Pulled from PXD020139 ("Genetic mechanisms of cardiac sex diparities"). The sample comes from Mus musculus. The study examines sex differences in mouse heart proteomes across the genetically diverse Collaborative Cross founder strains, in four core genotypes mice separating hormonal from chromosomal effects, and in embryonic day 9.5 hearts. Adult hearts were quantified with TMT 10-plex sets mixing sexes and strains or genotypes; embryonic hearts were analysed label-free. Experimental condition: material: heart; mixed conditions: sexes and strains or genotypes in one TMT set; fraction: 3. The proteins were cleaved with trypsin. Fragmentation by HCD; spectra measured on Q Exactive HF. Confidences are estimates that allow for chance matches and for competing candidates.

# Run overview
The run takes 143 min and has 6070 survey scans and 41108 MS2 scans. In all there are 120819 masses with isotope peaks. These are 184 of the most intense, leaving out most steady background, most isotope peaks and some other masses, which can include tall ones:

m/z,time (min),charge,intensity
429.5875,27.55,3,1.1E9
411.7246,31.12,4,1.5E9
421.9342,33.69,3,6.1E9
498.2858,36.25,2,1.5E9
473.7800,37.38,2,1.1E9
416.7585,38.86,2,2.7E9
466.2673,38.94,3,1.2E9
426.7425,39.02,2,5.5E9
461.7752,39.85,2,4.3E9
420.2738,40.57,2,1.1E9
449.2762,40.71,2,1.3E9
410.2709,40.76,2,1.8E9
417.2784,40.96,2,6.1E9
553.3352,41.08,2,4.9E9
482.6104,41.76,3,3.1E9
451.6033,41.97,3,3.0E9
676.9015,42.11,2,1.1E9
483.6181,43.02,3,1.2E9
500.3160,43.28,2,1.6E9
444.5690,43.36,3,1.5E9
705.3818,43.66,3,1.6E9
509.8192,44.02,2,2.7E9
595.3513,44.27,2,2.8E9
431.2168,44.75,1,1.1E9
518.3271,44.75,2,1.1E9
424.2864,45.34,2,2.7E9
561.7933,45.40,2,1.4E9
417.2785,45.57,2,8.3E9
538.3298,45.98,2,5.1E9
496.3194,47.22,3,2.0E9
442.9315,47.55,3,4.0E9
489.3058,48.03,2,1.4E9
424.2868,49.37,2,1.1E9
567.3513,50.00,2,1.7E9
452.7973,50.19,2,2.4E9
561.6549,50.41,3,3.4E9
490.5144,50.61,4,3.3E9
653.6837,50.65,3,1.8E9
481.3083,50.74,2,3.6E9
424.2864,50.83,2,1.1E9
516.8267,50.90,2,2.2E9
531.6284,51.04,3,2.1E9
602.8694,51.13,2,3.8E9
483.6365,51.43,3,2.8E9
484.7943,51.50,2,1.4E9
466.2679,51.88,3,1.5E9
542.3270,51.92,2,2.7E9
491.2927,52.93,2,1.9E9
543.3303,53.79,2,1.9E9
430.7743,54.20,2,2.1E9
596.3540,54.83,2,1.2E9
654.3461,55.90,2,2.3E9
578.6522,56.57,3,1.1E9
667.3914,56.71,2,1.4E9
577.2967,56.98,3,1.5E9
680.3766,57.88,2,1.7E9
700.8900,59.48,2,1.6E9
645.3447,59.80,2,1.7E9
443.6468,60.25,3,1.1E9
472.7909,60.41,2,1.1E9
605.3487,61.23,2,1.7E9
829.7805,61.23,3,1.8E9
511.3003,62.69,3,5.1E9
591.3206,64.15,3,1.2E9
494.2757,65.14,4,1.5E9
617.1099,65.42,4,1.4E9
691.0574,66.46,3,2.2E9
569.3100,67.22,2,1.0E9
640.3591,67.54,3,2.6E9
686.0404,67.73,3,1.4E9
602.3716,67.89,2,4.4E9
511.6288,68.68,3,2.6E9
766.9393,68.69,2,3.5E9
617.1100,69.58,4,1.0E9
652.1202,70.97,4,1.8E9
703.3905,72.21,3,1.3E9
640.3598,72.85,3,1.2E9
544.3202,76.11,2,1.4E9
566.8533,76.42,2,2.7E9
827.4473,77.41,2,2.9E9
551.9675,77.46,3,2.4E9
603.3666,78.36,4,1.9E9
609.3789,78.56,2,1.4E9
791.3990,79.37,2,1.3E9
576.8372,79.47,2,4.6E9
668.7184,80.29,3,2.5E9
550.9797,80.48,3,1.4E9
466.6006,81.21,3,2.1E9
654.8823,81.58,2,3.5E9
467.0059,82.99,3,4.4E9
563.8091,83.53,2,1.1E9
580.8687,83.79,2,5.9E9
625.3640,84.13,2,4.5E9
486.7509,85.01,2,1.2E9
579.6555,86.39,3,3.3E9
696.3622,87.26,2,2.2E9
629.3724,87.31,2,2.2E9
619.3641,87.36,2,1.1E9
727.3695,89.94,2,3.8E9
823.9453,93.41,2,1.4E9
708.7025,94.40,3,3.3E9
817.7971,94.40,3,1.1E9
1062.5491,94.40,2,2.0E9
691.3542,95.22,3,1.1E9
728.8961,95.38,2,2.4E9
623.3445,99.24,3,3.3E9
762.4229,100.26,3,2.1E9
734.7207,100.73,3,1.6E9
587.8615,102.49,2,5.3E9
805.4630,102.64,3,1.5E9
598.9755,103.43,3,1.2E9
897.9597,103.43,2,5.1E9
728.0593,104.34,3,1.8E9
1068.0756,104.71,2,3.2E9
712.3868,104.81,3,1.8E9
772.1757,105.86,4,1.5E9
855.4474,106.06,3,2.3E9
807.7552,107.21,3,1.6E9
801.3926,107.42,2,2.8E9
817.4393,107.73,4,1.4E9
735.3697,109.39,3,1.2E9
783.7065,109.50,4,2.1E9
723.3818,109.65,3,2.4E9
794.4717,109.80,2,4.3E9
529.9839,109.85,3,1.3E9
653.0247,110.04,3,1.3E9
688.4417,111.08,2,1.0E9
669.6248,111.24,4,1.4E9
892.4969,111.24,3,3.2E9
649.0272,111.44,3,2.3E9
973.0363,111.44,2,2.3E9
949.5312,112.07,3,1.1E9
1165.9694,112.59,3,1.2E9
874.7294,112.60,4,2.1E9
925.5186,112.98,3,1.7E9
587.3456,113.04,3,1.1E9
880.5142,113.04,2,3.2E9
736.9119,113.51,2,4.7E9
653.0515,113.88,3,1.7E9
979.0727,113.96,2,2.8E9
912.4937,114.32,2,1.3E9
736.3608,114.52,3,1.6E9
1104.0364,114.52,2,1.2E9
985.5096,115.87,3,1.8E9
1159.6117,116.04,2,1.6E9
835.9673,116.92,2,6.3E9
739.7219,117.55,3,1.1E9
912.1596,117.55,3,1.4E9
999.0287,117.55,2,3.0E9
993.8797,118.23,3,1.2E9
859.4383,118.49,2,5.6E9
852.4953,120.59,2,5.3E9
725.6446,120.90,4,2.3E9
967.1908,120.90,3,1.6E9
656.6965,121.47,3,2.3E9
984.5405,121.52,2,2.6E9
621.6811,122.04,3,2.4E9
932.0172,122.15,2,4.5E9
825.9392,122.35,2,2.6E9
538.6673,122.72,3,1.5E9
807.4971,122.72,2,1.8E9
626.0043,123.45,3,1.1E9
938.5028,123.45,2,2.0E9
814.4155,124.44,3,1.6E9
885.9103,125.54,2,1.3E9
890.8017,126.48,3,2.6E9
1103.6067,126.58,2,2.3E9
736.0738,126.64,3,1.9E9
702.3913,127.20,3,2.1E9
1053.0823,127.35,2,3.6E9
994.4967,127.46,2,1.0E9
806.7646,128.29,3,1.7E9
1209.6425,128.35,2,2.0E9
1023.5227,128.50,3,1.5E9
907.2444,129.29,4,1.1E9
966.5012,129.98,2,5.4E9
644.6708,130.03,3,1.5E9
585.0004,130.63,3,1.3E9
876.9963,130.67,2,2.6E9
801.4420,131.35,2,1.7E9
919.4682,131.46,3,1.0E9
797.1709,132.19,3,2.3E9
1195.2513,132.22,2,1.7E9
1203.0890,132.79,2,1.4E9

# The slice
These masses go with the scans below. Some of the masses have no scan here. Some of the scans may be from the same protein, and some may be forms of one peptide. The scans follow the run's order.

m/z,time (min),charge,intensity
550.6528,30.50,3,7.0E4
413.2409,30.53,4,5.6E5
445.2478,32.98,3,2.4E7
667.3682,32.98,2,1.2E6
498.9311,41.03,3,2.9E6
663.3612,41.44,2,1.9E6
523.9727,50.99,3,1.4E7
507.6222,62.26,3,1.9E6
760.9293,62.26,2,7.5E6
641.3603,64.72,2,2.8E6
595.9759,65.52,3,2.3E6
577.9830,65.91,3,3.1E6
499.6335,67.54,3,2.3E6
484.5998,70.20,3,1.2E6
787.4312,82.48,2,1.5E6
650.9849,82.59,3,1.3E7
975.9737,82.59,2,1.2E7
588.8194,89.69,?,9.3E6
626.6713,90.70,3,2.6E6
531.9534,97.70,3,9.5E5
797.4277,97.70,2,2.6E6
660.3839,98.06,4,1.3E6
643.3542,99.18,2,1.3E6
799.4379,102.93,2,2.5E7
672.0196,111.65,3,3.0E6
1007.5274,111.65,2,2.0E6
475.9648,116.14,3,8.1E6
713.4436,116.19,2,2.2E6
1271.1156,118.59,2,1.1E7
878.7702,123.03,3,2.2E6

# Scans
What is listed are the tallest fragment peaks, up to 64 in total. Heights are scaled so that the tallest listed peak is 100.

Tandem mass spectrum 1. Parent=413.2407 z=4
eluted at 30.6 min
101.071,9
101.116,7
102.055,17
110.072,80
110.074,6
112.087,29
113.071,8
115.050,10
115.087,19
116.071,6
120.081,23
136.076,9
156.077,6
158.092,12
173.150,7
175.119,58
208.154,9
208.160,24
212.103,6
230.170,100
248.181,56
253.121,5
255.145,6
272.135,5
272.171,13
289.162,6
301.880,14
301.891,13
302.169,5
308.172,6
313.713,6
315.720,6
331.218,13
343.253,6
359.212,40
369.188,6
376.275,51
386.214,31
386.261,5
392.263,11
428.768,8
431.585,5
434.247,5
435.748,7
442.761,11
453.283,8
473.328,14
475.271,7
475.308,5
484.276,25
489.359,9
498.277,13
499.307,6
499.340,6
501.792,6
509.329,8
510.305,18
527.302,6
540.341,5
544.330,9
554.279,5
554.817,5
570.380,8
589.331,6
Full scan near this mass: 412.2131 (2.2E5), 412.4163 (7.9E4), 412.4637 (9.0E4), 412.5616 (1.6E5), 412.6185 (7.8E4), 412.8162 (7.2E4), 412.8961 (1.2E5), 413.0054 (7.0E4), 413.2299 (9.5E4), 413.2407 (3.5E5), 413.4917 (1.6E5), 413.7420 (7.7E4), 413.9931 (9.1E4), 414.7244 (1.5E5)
Peptide call: [TMT6plex]-EPARPSQLRPNR (confidence 0.99)
Source protein: E3 ubiquitin-protein ligase TRIM7 (Trim7, Q923T7)
Labelled peaks: 101.071 imm Q, 102.055 imm E, 112.087 imm R-17, 158.092 y1-17, 175.119 y1, 230.170 whole tag, 272.135 y2-17, 289.162 y2, 331.218 a1, 359.212 b1, 369.188 y3-17, 386.214 y3, 434.247 b6^2, 435.748 y7^2, 475.271 y8-18^2, 484.276 y8^2, 498.277 b7^2, 499.307 a3, 527.302 b3, 554.817 b8^2, 589.331 y10-17^2

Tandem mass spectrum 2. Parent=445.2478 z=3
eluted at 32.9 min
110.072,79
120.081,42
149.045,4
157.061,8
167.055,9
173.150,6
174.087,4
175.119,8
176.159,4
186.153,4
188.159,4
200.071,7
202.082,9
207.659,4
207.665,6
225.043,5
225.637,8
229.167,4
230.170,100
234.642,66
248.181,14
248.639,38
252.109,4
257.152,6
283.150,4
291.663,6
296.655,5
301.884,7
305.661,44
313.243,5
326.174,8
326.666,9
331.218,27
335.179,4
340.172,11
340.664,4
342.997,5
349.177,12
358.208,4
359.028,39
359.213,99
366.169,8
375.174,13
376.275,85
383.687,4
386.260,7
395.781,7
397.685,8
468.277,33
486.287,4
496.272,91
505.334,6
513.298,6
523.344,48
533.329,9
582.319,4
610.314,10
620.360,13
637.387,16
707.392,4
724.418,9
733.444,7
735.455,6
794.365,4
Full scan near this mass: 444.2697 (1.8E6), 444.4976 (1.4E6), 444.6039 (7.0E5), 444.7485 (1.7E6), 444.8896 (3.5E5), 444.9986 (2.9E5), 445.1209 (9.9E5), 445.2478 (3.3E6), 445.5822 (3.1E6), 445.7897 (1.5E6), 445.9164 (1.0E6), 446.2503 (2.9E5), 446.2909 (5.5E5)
Peptide call: [TMT6plex]-EHNSNFK[TMT6plex] (confidence 0.99)
Source protein: Beta-sarcoglycan (Sgcb, P82349)
Labelled peaks: 110.072 imm H, 120.081 imm F, 174.087 internal NS-28, 202.082 internal NS, 230.170 whole tag, 248.639 b2^2, 252.109 internal HN, 296.655 b3-18^2, 305.661 b3^2, 331.218 a1, 340.172 b4-18^2, 340.664 b4-17^2, 349.177 b4^2, 359.213 b1, 376.275 y1, 397.685 b5-17^2, 468.277 a2, 496.272 b2, 505.334 y2-18, 523.344 y2, 582.319 a3, 610.314 b3, 620.360 y3-17, 637.387 y3, 707.392 y4-17, 724.418 y4, 794.365 b5-17

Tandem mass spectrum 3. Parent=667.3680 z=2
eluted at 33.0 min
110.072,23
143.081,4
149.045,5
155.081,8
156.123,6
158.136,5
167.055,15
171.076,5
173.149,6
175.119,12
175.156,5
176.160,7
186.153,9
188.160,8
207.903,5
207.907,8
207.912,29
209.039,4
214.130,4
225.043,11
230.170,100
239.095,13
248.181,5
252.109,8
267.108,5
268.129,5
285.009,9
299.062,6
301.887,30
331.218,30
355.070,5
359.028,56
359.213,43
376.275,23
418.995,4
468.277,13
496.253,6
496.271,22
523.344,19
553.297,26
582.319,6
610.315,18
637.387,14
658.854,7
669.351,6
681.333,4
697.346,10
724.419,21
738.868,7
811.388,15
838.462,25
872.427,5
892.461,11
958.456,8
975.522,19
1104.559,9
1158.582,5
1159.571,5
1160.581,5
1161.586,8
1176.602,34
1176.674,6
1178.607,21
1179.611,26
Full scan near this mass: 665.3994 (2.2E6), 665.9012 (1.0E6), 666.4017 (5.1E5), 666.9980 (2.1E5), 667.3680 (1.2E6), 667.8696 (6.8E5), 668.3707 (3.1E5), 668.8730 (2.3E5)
Same neutral mass as scan 2, at another charge and at about the same time. The peaks in common include scan 2's b1, b2, b3, y1, y2, y3 and y4.
Peptide call: [TMT6plex]-EHNSNFK[TMT6plex] (confidence 0.99)
Source protein: Beta-sarcoglycan (Sgcb, P82349)
Labelled peaks: 110.072 imm H, 230.170 whole tag, 331.218 a1, 359.213 b1, 376.275 y1, 468.277 a2, 496.271 b2, 523.344 y2, 582.319 a3, 610.315 b3, 637.387 y3, 658.854 p-17^2, 669.351 a4, 697.346 b4, 724.419 y4, 811.388 b5, 838.462 y5, 958.456 b6, 975.522 y6

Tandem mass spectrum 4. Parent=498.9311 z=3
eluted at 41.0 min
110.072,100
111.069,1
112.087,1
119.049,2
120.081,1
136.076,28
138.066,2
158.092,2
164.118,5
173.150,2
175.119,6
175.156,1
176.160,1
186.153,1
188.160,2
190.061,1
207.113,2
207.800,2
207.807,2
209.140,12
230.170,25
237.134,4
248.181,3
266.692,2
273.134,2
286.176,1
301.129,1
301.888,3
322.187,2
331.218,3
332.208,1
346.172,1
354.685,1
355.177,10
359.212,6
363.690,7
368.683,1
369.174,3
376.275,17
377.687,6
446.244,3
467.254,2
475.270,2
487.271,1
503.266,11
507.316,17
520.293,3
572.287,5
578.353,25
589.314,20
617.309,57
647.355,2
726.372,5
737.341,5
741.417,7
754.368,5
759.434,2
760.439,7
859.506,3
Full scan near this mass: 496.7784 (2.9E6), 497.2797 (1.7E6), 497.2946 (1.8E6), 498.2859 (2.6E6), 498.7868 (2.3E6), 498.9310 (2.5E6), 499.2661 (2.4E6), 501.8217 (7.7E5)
Peptide call: [TMT6plex]-ESGNHYAMK[TMT6plex] (confidence 0.99)
Source protein: cAMP-dependent protein kinase catalytic subunit alpha (Prkaca, P05132)
Labelled peaks: 110.072 imm H, 136.076 imm Y, 230.170 whole tag, 273.134 internal HY-28, 301.129 internal HY, 331.218 a1, 359.212 b1, 368.683 b5-18^2, 369.174 b5-17^2, 376.275 y1, 377.687 b5^2, 446.244 b2, 475.270 a3, 503.266 b3, 507.316 y2, 578.353 y3, 589.314 a4, 617.309 b4, 726.372 a5, 737.341 b5-17, 741.417 y4, 754.368 b5

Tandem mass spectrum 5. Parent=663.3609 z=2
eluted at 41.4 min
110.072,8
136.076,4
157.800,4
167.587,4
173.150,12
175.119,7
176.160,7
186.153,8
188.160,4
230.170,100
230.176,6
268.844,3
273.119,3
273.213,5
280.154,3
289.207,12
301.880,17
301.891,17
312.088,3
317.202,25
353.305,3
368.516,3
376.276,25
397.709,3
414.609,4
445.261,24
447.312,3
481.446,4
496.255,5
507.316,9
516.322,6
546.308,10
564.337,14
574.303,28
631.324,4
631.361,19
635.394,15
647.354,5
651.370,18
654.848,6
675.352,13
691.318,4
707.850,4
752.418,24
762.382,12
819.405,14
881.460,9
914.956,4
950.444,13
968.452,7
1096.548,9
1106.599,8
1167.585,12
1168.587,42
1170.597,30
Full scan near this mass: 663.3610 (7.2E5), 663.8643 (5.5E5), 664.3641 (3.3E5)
Peptide call: [TMT6plex]-SQETSGMK[TMT6plex] (confidence 0.99)
Source protein: Utrophin (Utrn, E9Q6R7)
Labelled peaks: 230.170 whole tag, 289.207 a1, 317.202 b1, 376.276 y1, 445.261 b2, 496.255 y7-18^2, 507.316 y2, 546.308 a3, 564.337 y3, 574.303 b3, 647.354 a4, 651.370 y4, 654.848 p-17^2, 675.352 b4, 752.418 y5, 762.382 b5, 819.405 b6, 881.460 y6, 950.444 b7

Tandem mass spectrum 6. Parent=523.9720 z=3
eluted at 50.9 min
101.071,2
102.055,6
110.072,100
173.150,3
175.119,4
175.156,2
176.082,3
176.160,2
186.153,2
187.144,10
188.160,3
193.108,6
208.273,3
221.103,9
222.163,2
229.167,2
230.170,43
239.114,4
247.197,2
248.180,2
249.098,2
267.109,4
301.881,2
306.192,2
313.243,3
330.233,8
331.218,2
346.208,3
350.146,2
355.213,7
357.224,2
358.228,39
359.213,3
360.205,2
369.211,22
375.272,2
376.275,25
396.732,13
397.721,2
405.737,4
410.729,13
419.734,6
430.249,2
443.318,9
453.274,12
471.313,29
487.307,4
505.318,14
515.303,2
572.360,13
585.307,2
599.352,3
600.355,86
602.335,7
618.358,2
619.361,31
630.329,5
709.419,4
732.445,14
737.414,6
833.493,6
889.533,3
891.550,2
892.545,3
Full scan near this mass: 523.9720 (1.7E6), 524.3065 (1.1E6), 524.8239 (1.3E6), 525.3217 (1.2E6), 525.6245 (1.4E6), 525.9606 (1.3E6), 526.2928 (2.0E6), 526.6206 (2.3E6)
Peptide call: [TMT6plex]-QIEHTLNEK[TMT6plex] (confidence 0.99)
Source protein: cAMP-dependent protein kinase catalytic subunit alpha (Prkaca, P05132) (or a close relative)
Labelled peaks: 101.071 imm Q, 102.055 imm E, 110.072 imm H, 221.103 internal HT-18, 230.170 whole tag, 239.114 internal HT, 249.098 internal EH-18, 267.109 internal EH, 330.233 a1, 358.228 b1, 360.205 b4-18^2, 369.211 b4^2, 376.275 y1, 410.729 b5-18^2, 419.734 b5^2, 443.318 a2, 471.313 b2, 487.307 y2-18, 505.318 y2, 572.360 a3, 600.355 b3, 602.335 y3-17, 619.361 y3, 709.419 a4, 732.445 y4, 737.414 b4, 833.493 y5

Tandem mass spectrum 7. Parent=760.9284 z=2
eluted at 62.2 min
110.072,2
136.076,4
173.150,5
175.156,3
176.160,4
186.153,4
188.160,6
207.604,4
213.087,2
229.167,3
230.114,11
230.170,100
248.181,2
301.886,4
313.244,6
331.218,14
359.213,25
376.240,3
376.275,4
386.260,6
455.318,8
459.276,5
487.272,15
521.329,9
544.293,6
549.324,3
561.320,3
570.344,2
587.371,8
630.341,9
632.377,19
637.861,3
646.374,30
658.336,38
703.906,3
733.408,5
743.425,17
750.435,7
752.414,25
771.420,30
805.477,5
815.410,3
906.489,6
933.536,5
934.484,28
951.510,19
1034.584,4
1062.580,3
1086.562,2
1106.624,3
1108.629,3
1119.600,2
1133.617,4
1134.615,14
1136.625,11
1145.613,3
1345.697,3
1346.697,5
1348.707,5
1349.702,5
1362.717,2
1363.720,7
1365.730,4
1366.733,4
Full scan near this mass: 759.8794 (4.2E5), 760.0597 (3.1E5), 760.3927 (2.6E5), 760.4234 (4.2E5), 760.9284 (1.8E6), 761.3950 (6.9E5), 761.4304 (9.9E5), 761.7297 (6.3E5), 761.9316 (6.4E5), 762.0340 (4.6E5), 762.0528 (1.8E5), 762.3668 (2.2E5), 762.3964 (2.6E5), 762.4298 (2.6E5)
Peptide call: [TMT6plex]-EQGNIYK[TMT6plex]PN (confidence 0.99)
Source protein: Caveolin-1 (Cav1, P49817)
Labelled peaks: 136.076 imm Y, 213.087 y2-17, 230.114 y2, 230.170 whole tag, 331.218 a1, 359.213 b1, 455.318 internal K[TMT6plex]P, 459.276 a2, 487.272 b2, 521.329 internal YK[TMT6plex], 544.293 b3, 570.344 y3-17, 587.371 y3, 630.341 a4, 637.861 b7-17^2, 646.374 b7^2, 658.336 b4, 733.408 y4-17, 743.425 a5, 750.435 y4, 752.414 p-17^2, 771.420 b5, 906.489 a6, 934.484 b6, 1034.584 y7, 1145.613 y8-17

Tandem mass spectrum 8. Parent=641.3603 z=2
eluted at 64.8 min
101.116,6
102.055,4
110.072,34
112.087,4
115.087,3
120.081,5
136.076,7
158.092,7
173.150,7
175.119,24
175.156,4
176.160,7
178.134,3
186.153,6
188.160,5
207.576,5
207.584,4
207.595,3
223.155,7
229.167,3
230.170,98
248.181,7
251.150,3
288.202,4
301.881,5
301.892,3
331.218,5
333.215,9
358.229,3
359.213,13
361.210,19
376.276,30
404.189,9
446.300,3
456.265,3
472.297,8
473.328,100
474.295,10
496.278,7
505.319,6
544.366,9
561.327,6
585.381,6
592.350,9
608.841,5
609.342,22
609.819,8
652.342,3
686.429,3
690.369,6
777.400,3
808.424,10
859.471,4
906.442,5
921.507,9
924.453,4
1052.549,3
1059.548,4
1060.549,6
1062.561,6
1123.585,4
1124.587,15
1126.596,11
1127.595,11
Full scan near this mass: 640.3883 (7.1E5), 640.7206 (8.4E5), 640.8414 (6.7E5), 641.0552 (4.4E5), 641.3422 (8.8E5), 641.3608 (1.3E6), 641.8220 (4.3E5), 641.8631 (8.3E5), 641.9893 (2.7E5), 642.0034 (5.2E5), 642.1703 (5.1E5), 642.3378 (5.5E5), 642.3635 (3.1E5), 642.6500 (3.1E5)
Peptide call: [TMT6plex]-MLSESEK[TMT6plex] (confidence 0.99)
Source protein: Utrophin (Utrn, E9Q6R7)
Labelled peaks: 102.055 imm E, 230.170 whole tag, 333.215 a1, 361.210 b1, 376.276 y1, 446.300 a2, 474.295 b2, 505.319 y2, 561.327 b3, 592.350 y3, 690.369 b4, 777.400 b5, 808.424 y5, 906.442 b6, 921.507 y6

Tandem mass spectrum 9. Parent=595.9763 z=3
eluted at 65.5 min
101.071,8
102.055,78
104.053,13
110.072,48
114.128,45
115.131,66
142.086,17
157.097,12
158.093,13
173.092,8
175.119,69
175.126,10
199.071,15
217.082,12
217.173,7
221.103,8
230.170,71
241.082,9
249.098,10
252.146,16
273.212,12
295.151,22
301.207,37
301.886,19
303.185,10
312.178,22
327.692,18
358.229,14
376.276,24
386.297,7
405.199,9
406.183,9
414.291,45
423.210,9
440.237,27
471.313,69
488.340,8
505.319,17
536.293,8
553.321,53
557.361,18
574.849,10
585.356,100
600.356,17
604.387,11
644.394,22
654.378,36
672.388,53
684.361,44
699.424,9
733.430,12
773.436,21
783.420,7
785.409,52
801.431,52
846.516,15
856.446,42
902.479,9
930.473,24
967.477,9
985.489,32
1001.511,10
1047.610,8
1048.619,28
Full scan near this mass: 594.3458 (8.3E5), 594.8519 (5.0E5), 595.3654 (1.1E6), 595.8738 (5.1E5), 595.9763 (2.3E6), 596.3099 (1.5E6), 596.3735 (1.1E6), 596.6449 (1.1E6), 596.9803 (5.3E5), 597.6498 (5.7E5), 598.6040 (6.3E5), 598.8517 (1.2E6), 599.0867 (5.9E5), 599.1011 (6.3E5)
Peptide call: [TMT6plex]-ALGNSEEATMLQHR (confidence 0.99)
Source protein: Utrophin (Utrn, E9Q6R7)
Labelled peaks: 101.071 imm Q, 102.055 imm E, 104.053 imm M, 110.072 imm H, 158.093 y1-17, 173.092 internal AT, 175.119 y1, 199.071 internal SE-18, 217.082 internal SE, 230.170 whole tag, 273.212 a1, 295.151 y2-17, 301.207 b1, 312.178 y2, 386.297 a2, 414.291 b2, 423.210 y3-17, 440.237 y3, 471.313 b3, 536.293 y4-17, 553.321 y4, 557.361 a4, 585.356 b4, 644.394 a5, 654.378 b5-18, 672.388 b5, 684.361 y5, 773.436 a6, 783.420 b6-18, 785.409 y6, 801.431 b6, 856.446 y7, 902.479 a7, 930.473 b7, 967.477 y8-18, 985.489 y8, 1001.511 b8

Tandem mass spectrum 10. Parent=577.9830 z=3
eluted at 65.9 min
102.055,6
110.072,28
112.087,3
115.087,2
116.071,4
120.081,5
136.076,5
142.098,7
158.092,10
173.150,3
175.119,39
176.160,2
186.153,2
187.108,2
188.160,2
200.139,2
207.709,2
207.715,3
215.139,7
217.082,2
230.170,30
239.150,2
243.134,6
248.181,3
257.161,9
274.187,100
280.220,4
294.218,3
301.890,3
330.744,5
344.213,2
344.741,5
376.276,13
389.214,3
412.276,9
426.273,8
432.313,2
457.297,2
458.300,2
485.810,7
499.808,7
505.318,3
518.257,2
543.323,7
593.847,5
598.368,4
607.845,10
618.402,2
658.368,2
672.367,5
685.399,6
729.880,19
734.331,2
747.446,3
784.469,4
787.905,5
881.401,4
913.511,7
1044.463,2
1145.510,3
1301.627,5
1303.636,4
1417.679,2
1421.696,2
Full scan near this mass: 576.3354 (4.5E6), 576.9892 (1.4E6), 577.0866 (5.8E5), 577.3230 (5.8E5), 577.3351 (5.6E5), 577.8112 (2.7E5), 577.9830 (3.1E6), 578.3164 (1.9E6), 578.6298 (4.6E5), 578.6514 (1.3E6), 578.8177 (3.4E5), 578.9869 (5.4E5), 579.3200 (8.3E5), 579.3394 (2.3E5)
Peptide call: [TMT6plex]-K[TMT6plex]TYFSEEDVR (confidence 0.99)
Source protein: NLR family member X1 (Nlrx1, Q3TL44)
Labelled peaks: 102.055 imm E, 112.087 imm R-17, 120.081 imm F, 136.076 imm Y, 158.092 y1-17, 175.119 y1, 217.082 internal SE, 230.170 whole tag, 257.161 y2-17, 274.187 y2, 294.218 b1^2, 344.741 b2^2, 389.214 y3, 426.273 b3^2, 499.808 b4^2, 518.257 y4, 543.323 b5^2, 607.845 b6^2, 672.367 b7^2, 729.880 b8^2, 734.331 y6, 881.401 y7, 1044.463 y8, 1145.510 y9

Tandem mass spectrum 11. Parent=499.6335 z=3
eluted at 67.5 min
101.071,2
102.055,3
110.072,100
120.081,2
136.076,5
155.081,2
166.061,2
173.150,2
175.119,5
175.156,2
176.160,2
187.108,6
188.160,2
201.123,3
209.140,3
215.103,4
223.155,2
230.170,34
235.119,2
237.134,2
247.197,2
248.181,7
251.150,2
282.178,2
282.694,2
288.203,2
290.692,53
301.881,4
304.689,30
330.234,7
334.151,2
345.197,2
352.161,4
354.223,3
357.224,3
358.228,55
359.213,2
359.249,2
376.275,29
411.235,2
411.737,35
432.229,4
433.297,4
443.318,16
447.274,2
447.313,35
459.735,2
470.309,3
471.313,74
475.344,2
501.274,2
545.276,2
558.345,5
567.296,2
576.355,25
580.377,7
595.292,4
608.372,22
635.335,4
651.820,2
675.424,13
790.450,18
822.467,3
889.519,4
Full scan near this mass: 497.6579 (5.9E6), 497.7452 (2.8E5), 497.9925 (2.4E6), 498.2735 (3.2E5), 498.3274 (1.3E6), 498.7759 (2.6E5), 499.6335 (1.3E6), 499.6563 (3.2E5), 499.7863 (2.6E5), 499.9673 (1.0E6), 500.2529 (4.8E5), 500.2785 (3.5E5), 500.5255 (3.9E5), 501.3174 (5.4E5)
Peptide call: [TMT6plex]-QIHVDVEAK[TMT6plex] (confidence 0.99)
Source protein: Utrophin (Utrn, E9Q6R7)
Labelled peaks: 101.071 imm Q, 102.055 imm E, 110.072 imm H, 187.108 internal VD-28, 209.140 internal HV-28, 215.103 internal VD, 223.155 internal IH-28, 230.170 whole tag, 237.134 internal HV, 251.150 internal IH, 304.689 b3^2, 330.234 a1, 352.161 internal HVD, 354.223 b4^2, 358.228 b1, 359.249 y1-17, 376.275 y1, 411.737 b5^2, 443.318 a2, 447.313 y2, 471.313 b2, 558.345 y3-18, 576.355 y3, 580.377 a3, 608.372 b3, 675.424 y4, 790.450 y5, 822.467 b5, 889.519 y6

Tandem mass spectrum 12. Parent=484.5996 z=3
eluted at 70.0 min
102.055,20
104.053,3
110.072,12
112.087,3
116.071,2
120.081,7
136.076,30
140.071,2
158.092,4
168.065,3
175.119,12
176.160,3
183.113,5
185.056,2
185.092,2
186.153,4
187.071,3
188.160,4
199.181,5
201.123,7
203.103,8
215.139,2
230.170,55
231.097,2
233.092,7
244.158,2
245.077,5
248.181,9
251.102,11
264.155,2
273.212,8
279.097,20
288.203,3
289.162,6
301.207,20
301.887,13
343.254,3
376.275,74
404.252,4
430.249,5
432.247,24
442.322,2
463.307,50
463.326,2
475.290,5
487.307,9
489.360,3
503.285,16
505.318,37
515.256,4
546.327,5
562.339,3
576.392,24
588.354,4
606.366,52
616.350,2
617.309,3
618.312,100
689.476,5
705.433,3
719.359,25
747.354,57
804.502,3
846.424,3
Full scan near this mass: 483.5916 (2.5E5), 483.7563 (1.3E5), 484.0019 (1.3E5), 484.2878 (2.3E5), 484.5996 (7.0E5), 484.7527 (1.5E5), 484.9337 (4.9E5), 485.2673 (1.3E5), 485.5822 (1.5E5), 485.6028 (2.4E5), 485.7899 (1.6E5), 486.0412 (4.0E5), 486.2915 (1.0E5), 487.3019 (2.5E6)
Peptide call: [TMT6plex]-AMADEVTEK[TMT6plex] (confidence 0.99)
Source protein: Caveolin-1 (Cav1, P49817)
Labelled peaks: 102.055 imm E, 104.053 imm M, 183.113 internal VT-18, 187.071 internal AD, 201.123 internal VT, 203.103 internal TE-28, 230.170 whole tag, 231.097 internal TE, 244.158 y2-18^2, 245.077 internal DE, 273.212 a1, 301.207 b1, 376.275 y1, 404.252 a2, 432.247 b2, 475.290 a3, 487.307 y2-18, 503.285 b3, 505.318 y2, 588.354 y3-18, 606.366 y3, 618.312 b4, 705.433 y4, 719.359 a5, 747.354 b5, 846.424 b6

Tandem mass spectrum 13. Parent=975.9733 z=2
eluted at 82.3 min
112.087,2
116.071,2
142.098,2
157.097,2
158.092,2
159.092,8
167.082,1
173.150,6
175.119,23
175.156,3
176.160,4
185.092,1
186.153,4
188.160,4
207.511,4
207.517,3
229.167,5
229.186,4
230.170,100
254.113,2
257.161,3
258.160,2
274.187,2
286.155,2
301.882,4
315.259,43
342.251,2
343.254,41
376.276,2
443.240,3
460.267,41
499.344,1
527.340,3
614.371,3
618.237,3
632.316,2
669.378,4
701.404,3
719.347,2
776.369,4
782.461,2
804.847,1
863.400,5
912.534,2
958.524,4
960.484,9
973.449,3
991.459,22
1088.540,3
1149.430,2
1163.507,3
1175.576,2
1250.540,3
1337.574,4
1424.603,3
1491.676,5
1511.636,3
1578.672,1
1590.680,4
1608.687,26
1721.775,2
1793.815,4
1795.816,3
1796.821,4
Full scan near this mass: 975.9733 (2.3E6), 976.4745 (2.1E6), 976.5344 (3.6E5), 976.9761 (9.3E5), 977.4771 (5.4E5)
Peptide call: [TMT6plex]-LPSSSSGDQSGSGDWVR (confidence 0.99)
Source protein: Beta-sarcoglycan (Sgcb, P82349)
Labelled peaks: 112.087 imm R-17, 157.097 internal PS-28, 158.092 y1-17, 159.092 imm W, 167.082 internal PS-18, 175.119 y1, 185.092 internal PS, 230.170 whole tag, 257.161 y2-17, 258.160 internal WV-28, 274.187 y2, 286.155 internal WV, 315.259 a1, 343.254 b1, 443.240 y3-17, 460.267 y3, 499.344 a3, 527.340 b3, 614.371 b4, 632.316 y5, 701.404 b5, 719.347 y6, 776.369 y7, 804.847 y16^2, 863.400 y8, 960.484 b8, 973.449 y9-18, 991.459 y9, 1088.540 b9, 1163.507 y11, 1175.576 b10, 1250.540 y12, 1337.574 y13, 1424.603 y14, 1491.676 b14, 1511.636 y15, 1590.680 y16-18, 1608.687 y16

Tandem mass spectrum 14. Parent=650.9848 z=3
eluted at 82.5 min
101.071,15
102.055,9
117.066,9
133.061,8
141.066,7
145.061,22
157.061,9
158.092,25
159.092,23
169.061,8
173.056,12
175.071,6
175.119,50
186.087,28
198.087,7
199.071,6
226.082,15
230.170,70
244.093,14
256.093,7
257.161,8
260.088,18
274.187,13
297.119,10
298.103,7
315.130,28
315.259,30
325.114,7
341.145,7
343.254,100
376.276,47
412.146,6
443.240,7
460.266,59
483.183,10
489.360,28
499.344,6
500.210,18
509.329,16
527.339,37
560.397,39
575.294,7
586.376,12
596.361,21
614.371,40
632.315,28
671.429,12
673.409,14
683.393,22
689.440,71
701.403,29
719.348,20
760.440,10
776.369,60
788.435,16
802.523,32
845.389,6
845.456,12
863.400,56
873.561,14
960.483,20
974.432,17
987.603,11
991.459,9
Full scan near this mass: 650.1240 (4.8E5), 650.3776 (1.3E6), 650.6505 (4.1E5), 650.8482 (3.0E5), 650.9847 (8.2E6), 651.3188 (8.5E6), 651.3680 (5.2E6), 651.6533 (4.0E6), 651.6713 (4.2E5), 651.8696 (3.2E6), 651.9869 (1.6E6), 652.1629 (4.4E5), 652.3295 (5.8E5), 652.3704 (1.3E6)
Same neutral mass as scan 13, at another charge and at about the same time. The peaks in common include scan 13's y1, y2, y3, y5, y6, y7, y8 and y9.
Peptide call: [TMT6plex]-LPSSSSGDQSGSGDWVR (confidence 0.99)
Source protein: Beta-sarcoglycan (Sgcb, P82349)
Labelled peaks: 101.071 imm Q, 117.066 internal SG-28, 145.061 internal SG, 157.061 internal SS-18, 158.092 y1-17, 159.092 imm W, 173.056 internal GD, 175.071 internal SS, 175.119 y1, 230.170 whole tag, 244.093 internal DQ, 257.161 y2-17, 260.088 internal SGD, 274.187 y2, 315.259 a1, 343.254 b1, 443.240 y3-17, 460.266 y3, 499.344 a3, 509.329 b3-18, 527.339 b3, 575.294 y4, 586.376 a4, 596.361 b4-18, 614.371 b4, 632.315 y5, 673.409 a5, 683.393 b5-18, 701.403 b5, 719.348 y6, 760.440 a6, 776.369 y7, 788.435 b6, 845.389 y8-18, 845.456 b7, 863.400 y8, 960.483 b8, 974.432 y9-17, 991.459 y9

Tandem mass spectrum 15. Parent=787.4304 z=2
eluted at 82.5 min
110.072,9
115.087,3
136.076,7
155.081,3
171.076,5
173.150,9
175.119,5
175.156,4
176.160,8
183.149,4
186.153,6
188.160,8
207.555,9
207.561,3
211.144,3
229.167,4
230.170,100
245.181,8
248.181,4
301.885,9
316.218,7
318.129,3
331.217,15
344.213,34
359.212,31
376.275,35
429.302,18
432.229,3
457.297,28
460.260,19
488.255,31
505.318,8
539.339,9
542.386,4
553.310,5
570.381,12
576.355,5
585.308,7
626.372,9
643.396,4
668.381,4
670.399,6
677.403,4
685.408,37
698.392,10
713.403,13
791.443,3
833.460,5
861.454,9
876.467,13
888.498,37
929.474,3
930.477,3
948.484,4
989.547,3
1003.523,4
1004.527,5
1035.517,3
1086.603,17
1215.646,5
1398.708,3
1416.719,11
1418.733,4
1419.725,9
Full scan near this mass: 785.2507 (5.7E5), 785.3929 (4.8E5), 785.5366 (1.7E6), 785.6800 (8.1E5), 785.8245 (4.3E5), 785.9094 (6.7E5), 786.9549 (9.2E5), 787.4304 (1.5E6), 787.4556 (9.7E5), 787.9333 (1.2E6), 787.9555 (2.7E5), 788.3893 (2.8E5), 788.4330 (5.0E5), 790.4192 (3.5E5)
Peptide call: [TMT6plex]-EEPLYSSYK[TMT6plex] (confidence 0.99)
Source protein: Anoctamin-10 (Ano10, Q8BH79)
Labelled peaks: 136.076 imm Y, 230.170 whole tag, 331.217 a1, 359.212 b1, 376.275 y1, 460.260 a2, 488.255 b2, 539.339 y2, 585.308 b3, 626.372 y3, 670.399 a4, 698.392 b4, 713.403 y4, 833.460 a5, 861.454 b5, 876.467 y5, 930.477 b6-18, 948.484 b6, 989.547 y6, 1035.517 b7, 1086.603 y7, 1215.646 y8

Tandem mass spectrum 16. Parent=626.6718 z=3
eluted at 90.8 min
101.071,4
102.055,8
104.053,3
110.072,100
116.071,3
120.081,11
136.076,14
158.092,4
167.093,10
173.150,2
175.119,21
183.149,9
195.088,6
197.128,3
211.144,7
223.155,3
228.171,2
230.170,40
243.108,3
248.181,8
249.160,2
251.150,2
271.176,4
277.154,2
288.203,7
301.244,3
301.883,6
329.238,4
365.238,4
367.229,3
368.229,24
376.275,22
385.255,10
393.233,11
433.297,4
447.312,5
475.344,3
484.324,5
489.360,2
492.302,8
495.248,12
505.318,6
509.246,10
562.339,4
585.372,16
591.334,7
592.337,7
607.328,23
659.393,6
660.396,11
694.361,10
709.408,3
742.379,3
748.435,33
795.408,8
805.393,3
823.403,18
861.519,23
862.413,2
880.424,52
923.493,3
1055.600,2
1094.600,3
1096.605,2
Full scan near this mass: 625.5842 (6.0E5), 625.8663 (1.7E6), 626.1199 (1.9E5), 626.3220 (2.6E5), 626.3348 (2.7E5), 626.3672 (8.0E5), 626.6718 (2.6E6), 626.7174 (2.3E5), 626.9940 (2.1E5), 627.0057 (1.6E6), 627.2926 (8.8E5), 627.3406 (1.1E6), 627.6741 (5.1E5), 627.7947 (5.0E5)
Peptide call: [TMT6plex]-YVDSEGHLYTVPIR (confidence 0.99)
Source protein: Caveolin-1 (Cav1, P49817)
Labelled peaks: 102.055 imm E, 110.072 imm H, 136.076 imm Y, 158.092 y1-17, 167.093 internal GH-28, 175.119 y1, 183.149 internal PI-28, 195.088 internal GH, 197.128 internal VP, 211.144 internal PI, 223.155 internal HL-28, 230.170 whole tag, 249.160 internal LY-28, 251.150 internal HL, 271.176 y2-17, 277.154 internal LY, 288.203 y2, 365.238 a1, 368.229 y3-17, 385.255 y3, 393.233 b1, 484.324 y4, 492.302 b2, 509.246 b7^2, 585.372 y5, 607.328 b3, 694.361 b4, 748.435 y6, 795.408 a5, 805.393 b5-18, 823.403 b5, 861.519 y7, 862.413 b6-18, 880.424 b6, 1055.600 y9

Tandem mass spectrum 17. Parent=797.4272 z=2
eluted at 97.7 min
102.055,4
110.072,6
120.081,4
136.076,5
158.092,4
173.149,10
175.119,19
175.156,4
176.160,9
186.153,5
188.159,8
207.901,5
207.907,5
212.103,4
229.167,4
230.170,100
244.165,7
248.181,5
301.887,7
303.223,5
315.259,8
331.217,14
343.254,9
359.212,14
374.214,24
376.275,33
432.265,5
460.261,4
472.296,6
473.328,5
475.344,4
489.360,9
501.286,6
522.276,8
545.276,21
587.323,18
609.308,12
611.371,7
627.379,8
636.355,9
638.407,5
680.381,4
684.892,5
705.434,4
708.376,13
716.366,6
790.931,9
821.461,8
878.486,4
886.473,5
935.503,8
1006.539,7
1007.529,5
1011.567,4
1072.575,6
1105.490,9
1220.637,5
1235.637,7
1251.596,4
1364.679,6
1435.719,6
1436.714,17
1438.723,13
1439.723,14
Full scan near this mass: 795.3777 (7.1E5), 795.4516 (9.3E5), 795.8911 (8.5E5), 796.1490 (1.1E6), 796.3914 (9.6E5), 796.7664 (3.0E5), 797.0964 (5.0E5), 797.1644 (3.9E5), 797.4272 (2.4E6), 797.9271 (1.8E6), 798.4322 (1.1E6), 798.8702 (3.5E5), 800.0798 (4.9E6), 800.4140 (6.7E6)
Peptide call: [TMT6plex]-EYSVLNAVDQAR (confidence 0.99)
Source protein: Utrophin (Utrn, E9Q6R7)
Labelled peaks: 102.055 imm E, 136.076 imm Y, 158.092 y1-17, 175.119 y1, 230.170 whole tag, 331.217 a1, 359.212 b1, 374.214 y3, 522.276 b2, 609.308 b3, 680.381 a4, 708.376 b4, 821.461 b5, 886.473 y8, 935.503 b6, 1006.539 b7, 1072.575 y10, 1220.637 b9, 1235.637 y11

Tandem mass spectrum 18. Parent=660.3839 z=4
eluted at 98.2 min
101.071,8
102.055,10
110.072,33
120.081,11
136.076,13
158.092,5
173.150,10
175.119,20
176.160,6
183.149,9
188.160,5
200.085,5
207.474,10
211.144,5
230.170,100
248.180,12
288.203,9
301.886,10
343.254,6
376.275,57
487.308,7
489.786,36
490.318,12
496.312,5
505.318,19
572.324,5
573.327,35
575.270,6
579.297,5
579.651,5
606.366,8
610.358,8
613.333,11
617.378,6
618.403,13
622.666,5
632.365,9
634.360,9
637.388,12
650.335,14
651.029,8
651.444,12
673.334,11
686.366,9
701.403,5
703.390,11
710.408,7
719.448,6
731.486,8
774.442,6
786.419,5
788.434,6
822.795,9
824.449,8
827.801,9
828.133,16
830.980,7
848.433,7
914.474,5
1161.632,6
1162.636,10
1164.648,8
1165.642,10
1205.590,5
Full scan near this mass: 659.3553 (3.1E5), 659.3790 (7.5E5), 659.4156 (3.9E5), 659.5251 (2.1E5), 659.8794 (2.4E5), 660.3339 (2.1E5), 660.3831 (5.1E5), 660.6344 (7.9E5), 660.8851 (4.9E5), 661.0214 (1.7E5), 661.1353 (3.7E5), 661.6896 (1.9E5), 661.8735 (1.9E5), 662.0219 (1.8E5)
Peptide call: [TMT6plex]-FK[TMT6plex]EDLQGELEK[TMT6plex]EEK[TMT6plex] (confidence 0.99)
Source protein: E3 ubiquitin-protein ligase TRIM7 (Trim7, Q923T7)
Labelled peaks: 101.071 imm Q, 102.055 imm E, 120.081 imm F, 230.170 whole tag, 376.275 y1, 487.308 y2-18, 489.786 b4^2, 496.312 y4^2, 505.318 y2, 610.358 b6^2, 617.378 y6^2, 634.360 y3, 701.403 y8-18^2, 703.390 b8^2, 710.408 y8^2, 774.442 y9^2, 824.449 b10^2, 830.980 y10^2

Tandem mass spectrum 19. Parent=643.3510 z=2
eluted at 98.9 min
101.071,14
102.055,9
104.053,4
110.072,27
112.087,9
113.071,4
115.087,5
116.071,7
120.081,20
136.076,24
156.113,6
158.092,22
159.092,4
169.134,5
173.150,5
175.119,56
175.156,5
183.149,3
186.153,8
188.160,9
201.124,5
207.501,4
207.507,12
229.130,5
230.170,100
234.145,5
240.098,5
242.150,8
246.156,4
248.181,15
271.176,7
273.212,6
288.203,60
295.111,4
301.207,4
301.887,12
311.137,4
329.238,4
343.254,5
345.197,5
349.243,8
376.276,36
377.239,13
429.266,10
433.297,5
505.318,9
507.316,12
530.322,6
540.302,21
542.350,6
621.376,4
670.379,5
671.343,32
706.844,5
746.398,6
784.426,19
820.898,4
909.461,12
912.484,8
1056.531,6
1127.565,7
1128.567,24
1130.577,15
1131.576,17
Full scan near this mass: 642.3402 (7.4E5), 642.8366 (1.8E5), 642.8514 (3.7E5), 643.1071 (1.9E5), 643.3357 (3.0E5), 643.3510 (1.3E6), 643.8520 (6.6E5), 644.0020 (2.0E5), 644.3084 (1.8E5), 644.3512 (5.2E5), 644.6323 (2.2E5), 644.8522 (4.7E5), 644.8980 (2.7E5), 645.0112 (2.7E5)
Peptide call: [TMT6plex]-FYMLQQAR (confidence 0.99)
Source protein: Utrophin (Utrn, E9Q6R7)
Labelled peaks: 101.071 imm Q, 104.053 imm M, 112.087 imm R-17, 120.081 imm F, 136.076 imm Y, 158.092 y1-17, 175.119 y1, 229.130 y2-17, 230.170 whole tag, 246.156 y2, 349.243 a1, 377.239 b1, 540.302 b2, 671.343 b3, 746.398 y6, 784.426 b4, 909.461 y7, 912.484 b5

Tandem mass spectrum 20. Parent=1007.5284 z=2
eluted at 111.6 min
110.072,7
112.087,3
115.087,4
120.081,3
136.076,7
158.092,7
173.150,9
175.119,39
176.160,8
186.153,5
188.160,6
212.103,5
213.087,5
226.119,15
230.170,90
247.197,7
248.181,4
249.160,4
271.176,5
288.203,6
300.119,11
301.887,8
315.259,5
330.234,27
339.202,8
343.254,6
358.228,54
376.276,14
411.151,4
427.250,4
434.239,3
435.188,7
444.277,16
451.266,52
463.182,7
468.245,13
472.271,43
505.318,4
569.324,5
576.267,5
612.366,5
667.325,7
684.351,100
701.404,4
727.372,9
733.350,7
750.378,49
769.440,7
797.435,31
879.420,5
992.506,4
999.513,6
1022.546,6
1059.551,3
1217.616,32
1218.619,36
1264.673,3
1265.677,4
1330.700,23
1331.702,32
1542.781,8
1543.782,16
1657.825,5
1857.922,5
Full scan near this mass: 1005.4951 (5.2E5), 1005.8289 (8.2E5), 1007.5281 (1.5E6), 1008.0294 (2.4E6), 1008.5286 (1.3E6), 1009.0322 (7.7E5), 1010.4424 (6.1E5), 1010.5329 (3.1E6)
Peptide call: [TMT6plex]-QNPDIPQLEPSDYLR (confidence 0.99)
Source protein: Peroxisomal bifunctional enzyme (Ehhadh, Q9DBM2)
Labelled peaks: 112.087 imm R-17, 136.076 imm Y, 158.092 y1-17, 175.119 y1, 212.103 internal NP, 213.087 internal PD, 226.119 internal PQ, 230.170 whole tag, 271.176 y2-17, 288.203 y2, 300.119 internal PSD, 330.234 a1, 339.202 internal IPQ, 358.228 b1, 434.239 y3-17, 444.277 a2, 451.266 y3, 463.182 internal PSDY, 468.245 internal PQLE, 472.271 b2, 569.324 b3, 576.267 internal PSDYL, 667.325 b4-17, 684.351 b4, 733.350 y6-17, 750.378 y6, 769.440 a5, 797.435 b5, 879.420 y7, 992.506 y8, 1022.546 b7, 1217.616 y10, 1218.619 y10 M+1, 1264.673 b9, 1265.677 b9 M+1, 1330.700 y11, 1331.702 y11 M+1, 1542.781 y13

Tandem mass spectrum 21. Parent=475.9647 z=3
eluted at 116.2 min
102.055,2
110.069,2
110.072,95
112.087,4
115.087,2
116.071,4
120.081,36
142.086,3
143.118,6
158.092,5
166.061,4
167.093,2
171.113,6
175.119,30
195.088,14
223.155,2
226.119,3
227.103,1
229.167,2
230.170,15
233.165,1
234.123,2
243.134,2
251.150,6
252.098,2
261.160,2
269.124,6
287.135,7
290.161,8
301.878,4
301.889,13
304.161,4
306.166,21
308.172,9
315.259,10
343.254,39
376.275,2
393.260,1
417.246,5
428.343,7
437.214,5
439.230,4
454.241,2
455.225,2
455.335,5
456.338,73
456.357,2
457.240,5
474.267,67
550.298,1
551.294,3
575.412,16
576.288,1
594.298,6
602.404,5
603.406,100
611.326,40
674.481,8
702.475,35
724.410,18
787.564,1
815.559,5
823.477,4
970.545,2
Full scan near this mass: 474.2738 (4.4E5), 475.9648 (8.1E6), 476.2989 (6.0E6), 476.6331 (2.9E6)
Peptide call: [TMT6plex]-LLFVLHGLER (confidence 0.99)
Source protein: NLR family member X1 (Nlrx1, Q3TL44)
Labelled peaks: 102.055 imm E, 110.072 imm H, 112.087 imm R-17, 120.081 imm F, 143.118 internal GL-28, 158.092 y1-17, 167.093 internal HG-28, 171.113 internal GL, 175.119 y1, 195.088 internal HG, 223.155 internal LH-28, 230.170 whole tag, 233.165 internal LF-28, 243.134 internal LE, 251.150 internal LH, 261.160 internal LF, 287.135 y2-17, 304.161 y2, 306.166 y5^2, 308.172 internal LHG, 315.259 a1, 343.254 b1, 417.246 y3, 428.343 a2, 437.214 internal HGLE, 456.338 b2, 457.240 y4-17, 474.267 y4, 575.412 a3, 594.298 y5-17, 603.406 b3, 611.326 y5, 674.481 a4, 702.475 b4, 724.410 y6, 787.564 a5, 815.559 b5, 823.477 y7, 970.545 y8

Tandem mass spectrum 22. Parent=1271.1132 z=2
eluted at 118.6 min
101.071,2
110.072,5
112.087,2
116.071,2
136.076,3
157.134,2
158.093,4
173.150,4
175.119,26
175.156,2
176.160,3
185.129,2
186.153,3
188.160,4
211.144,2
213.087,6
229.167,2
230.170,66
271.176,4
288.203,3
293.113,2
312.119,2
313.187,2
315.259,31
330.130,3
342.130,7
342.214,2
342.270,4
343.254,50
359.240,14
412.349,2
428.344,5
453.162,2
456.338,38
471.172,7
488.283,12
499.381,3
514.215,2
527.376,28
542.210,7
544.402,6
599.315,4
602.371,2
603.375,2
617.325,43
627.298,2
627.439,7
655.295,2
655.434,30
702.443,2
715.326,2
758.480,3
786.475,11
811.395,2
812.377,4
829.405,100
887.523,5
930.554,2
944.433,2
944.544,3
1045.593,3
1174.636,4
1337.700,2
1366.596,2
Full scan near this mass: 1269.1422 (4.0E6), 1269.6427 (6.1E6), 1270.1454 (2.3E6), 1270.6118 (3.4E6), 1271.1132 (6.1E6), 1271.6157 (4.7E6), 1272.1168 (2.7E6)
Peptide call: not identified

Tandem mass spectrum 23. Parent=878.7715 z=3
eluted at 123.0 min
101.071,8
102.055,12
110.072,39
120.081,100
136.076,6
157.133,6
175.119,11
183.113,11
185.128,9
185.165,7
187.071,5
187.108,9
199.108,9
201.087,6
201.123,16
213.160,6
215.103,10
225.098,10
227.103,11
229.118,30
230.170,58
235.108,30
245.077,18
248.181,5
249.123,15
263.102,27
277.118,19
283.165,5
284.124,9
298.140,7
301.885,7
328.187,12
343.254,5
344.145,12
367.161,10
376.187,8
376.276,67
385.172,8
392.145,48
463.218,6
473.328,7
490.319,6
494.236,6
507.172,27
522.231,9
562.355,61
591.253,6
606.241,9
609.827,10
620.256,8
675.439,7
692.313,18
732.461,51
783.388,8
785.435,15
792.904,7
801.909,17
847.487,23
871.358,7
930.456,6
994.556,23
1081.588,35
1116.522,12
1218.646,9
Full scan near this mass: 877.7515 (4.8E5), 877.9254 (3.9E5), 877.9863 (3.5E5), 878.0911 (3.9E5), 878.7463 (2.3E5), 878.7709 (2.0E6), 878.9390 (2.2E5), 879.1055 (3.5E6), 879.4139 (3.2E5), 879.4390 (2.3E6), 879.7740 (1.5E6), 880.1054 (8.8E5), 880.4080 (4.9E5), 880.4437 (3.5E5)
Peptide call: IDFEDVIAEPEGTHSFDGIWK[TMT6plex] (confidence 0.99)
Source protein: Caveolin-1 (Cav1, P49817)
Labelled peaks: 102.055 imm E, 110.072 imm H, 120.081 imm F, 157.133 internal IA-28, 185.128 internal IA, 185.165 internal VI-28, 187.071 internal EG, 187.108 internal DV-28, 199.108 internal EP-28, 201.087 internal AE, 201.123 a2, 213.160 internal VI, 215.103 internal DV, 225.098 internal HS, 227.103 internal EP, 229.118 b2, 230.170 whole tag, 235.108 internal SF, 245.077 internal ED, 249.123 internal FE-28, 263.102 internal DF, 277.118 internal FE, 284.124 internal PEG, 298.140 internal AEP, 328.187 internal DVI, 344.145 internal EDV, 376.187 b3, 376.276 y1, 385.172 internal PEGT, 392.145 internal DFE, 507.172 internal DFED, 522.231 internal PEGTH, 562.355 y2, 609.827 y8^2, 620.256 b5, 675.439 y3, 732.461 y4, 792.904 y12-18^2, 801.909 y12^2, 847.487 y5, 994.556 y6, 1081.588 y7, 1218.646 y8

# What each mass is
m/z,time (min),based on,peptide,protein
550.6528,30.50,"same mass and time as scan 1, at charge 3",[TMT6plex]-EPARPSQLRPNR,Trim7
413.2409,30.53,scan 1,[TMT6plex]-EPARPSQLRPNR,Trim7
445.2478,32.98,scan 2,[TMT6plex]-EHNSNFK[TMT6plex],Sgcb
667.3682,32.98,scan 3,[TMT6plex]-EHNSNFK[TMT6plex],Sgcb
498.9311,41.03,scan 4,[TMT6plex]-ESGNHYAMK[TMT6plex],Prkaca
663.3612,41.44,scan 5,[TMT6plex]-SQETSGMK[TMT6plex],Utrn
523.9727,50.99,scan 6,[TMT6plex]-QIEHTLNEK[TMT6plex],Prkaca (or a close relative)
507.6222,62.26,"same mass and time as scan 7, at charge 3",[TMT6plex]-EQGNIYK[TMT6plex]PN,Cav1
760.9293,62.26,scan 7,[TMT6plex]-EQGNIYK[TMT6plex]PN,Cav1
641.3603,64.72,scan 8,[TMT6plex]-MLSESEK[TMT6plex],Utrn
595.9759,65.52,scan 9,[TMT6plex]-ALGNSEEATMLQHR,Utrn
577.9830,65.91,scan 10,[TMT6plex]-K[TMT6plex]TYFSEEDVR,Nlrx1
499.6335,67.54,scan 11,[TMT6plex]-QIHVDVEAK[TMT6plex],Utrn
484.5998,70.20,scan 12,[TMT6plex]-AMADEVTEK[TMT6plex],Cav1
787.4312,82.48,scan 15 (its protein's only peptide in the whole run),[TMT6plex]-EEPLYSSYK[TMT6plex],Ano10 (rests on one peptide)
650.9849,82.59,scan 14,[TMT6plex]-LPSSSSGDQSGSGDWVR,Sgcb
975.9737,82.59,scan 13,[TMT6plex]-LPSSSSGDQSGSGDWVR,Sgcb
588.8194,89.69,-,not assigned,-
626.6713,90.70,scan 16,[TMT6plex]-YVDSEGHLYTVPIR,Cav1
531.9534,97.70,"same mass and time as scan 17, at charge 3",[TMT6plex]-EYSVLNAVDQAR,Utrn
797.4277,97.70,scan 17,[TMT6plex]-EYSVLNAVDQAR,Utrn
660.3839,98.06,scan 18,[TMT6plex]-FK[TMT6plex]EDLQGELEK[TMT6plex]EEK[TMT6plex],Trim7
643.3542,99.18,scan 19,[TMT6plex]-FYMLQQAR,Utrn
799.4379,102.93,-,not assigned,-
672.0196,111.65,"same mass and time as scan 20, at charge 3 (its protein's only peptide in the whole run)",[TMT6plex]-QNPDIPQLEPSDYLR,Ehhadh (rests on one peptide)
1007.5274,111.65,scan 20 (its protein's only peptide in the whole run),[TMT6plex]-QNPDIPQLEPSDYLR,Ehhadh (rests on one peptide)
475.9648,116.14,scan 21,[TMT6plex]-LLFVLHGLER,Nlrx1
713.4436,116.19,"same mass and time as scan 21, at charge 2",[TMT6plex]-LLFVLHGLER,Nlrx1
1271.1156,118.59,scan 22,not assigned,-
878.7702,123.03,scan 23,IDFEDVIAEPEGTHSFDGIWK[TMT6plex],Cav1

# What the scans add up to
- Scans 1 and 18: 2 peptides of E3 ubiquitin-protein ligase TRIM7 (Trim7, Q923T7). These scans cover residues 82-93 and 327-340 of its 510 residues.
- Scans 2, 3, 13 and 14: 2 peptides of Beta-sarcoglycan (Sgcb, P82349). These scans cover residues 37-43 and 270-286 of its 320 residues.
- Scans 4 and 6: 2 peptides of cAMP-dependent protein kinase catalytic subunit alpha (Prkaca, P05132). These scans cover residues 65-73 and 85-93 of its 351 residues. 1 of the peptides could also come from a close relative.
- Scans 5, 8, 9, 11, 17 and 19: 6 peptides of Utrophin (Utrn, E9Q6R7). These scans cover residues 681-689, 721-728, 922-928, 2357-2364, 2517-2530 and 2611-2622 of its 3430 residues.
- Scans 7, 12, 16 and 23: 4 peptides of Caveolin-1 (Cav1, P49817). These scans cover residues 6-28, 31-39 and 66-86 of its 178 residues.
- Scans 10 and 21: 2 peptides of NLR family member X1 (Nlrx1, Q3TL44). These scans cover residues 237-246 and 441-450 of its 975 residues.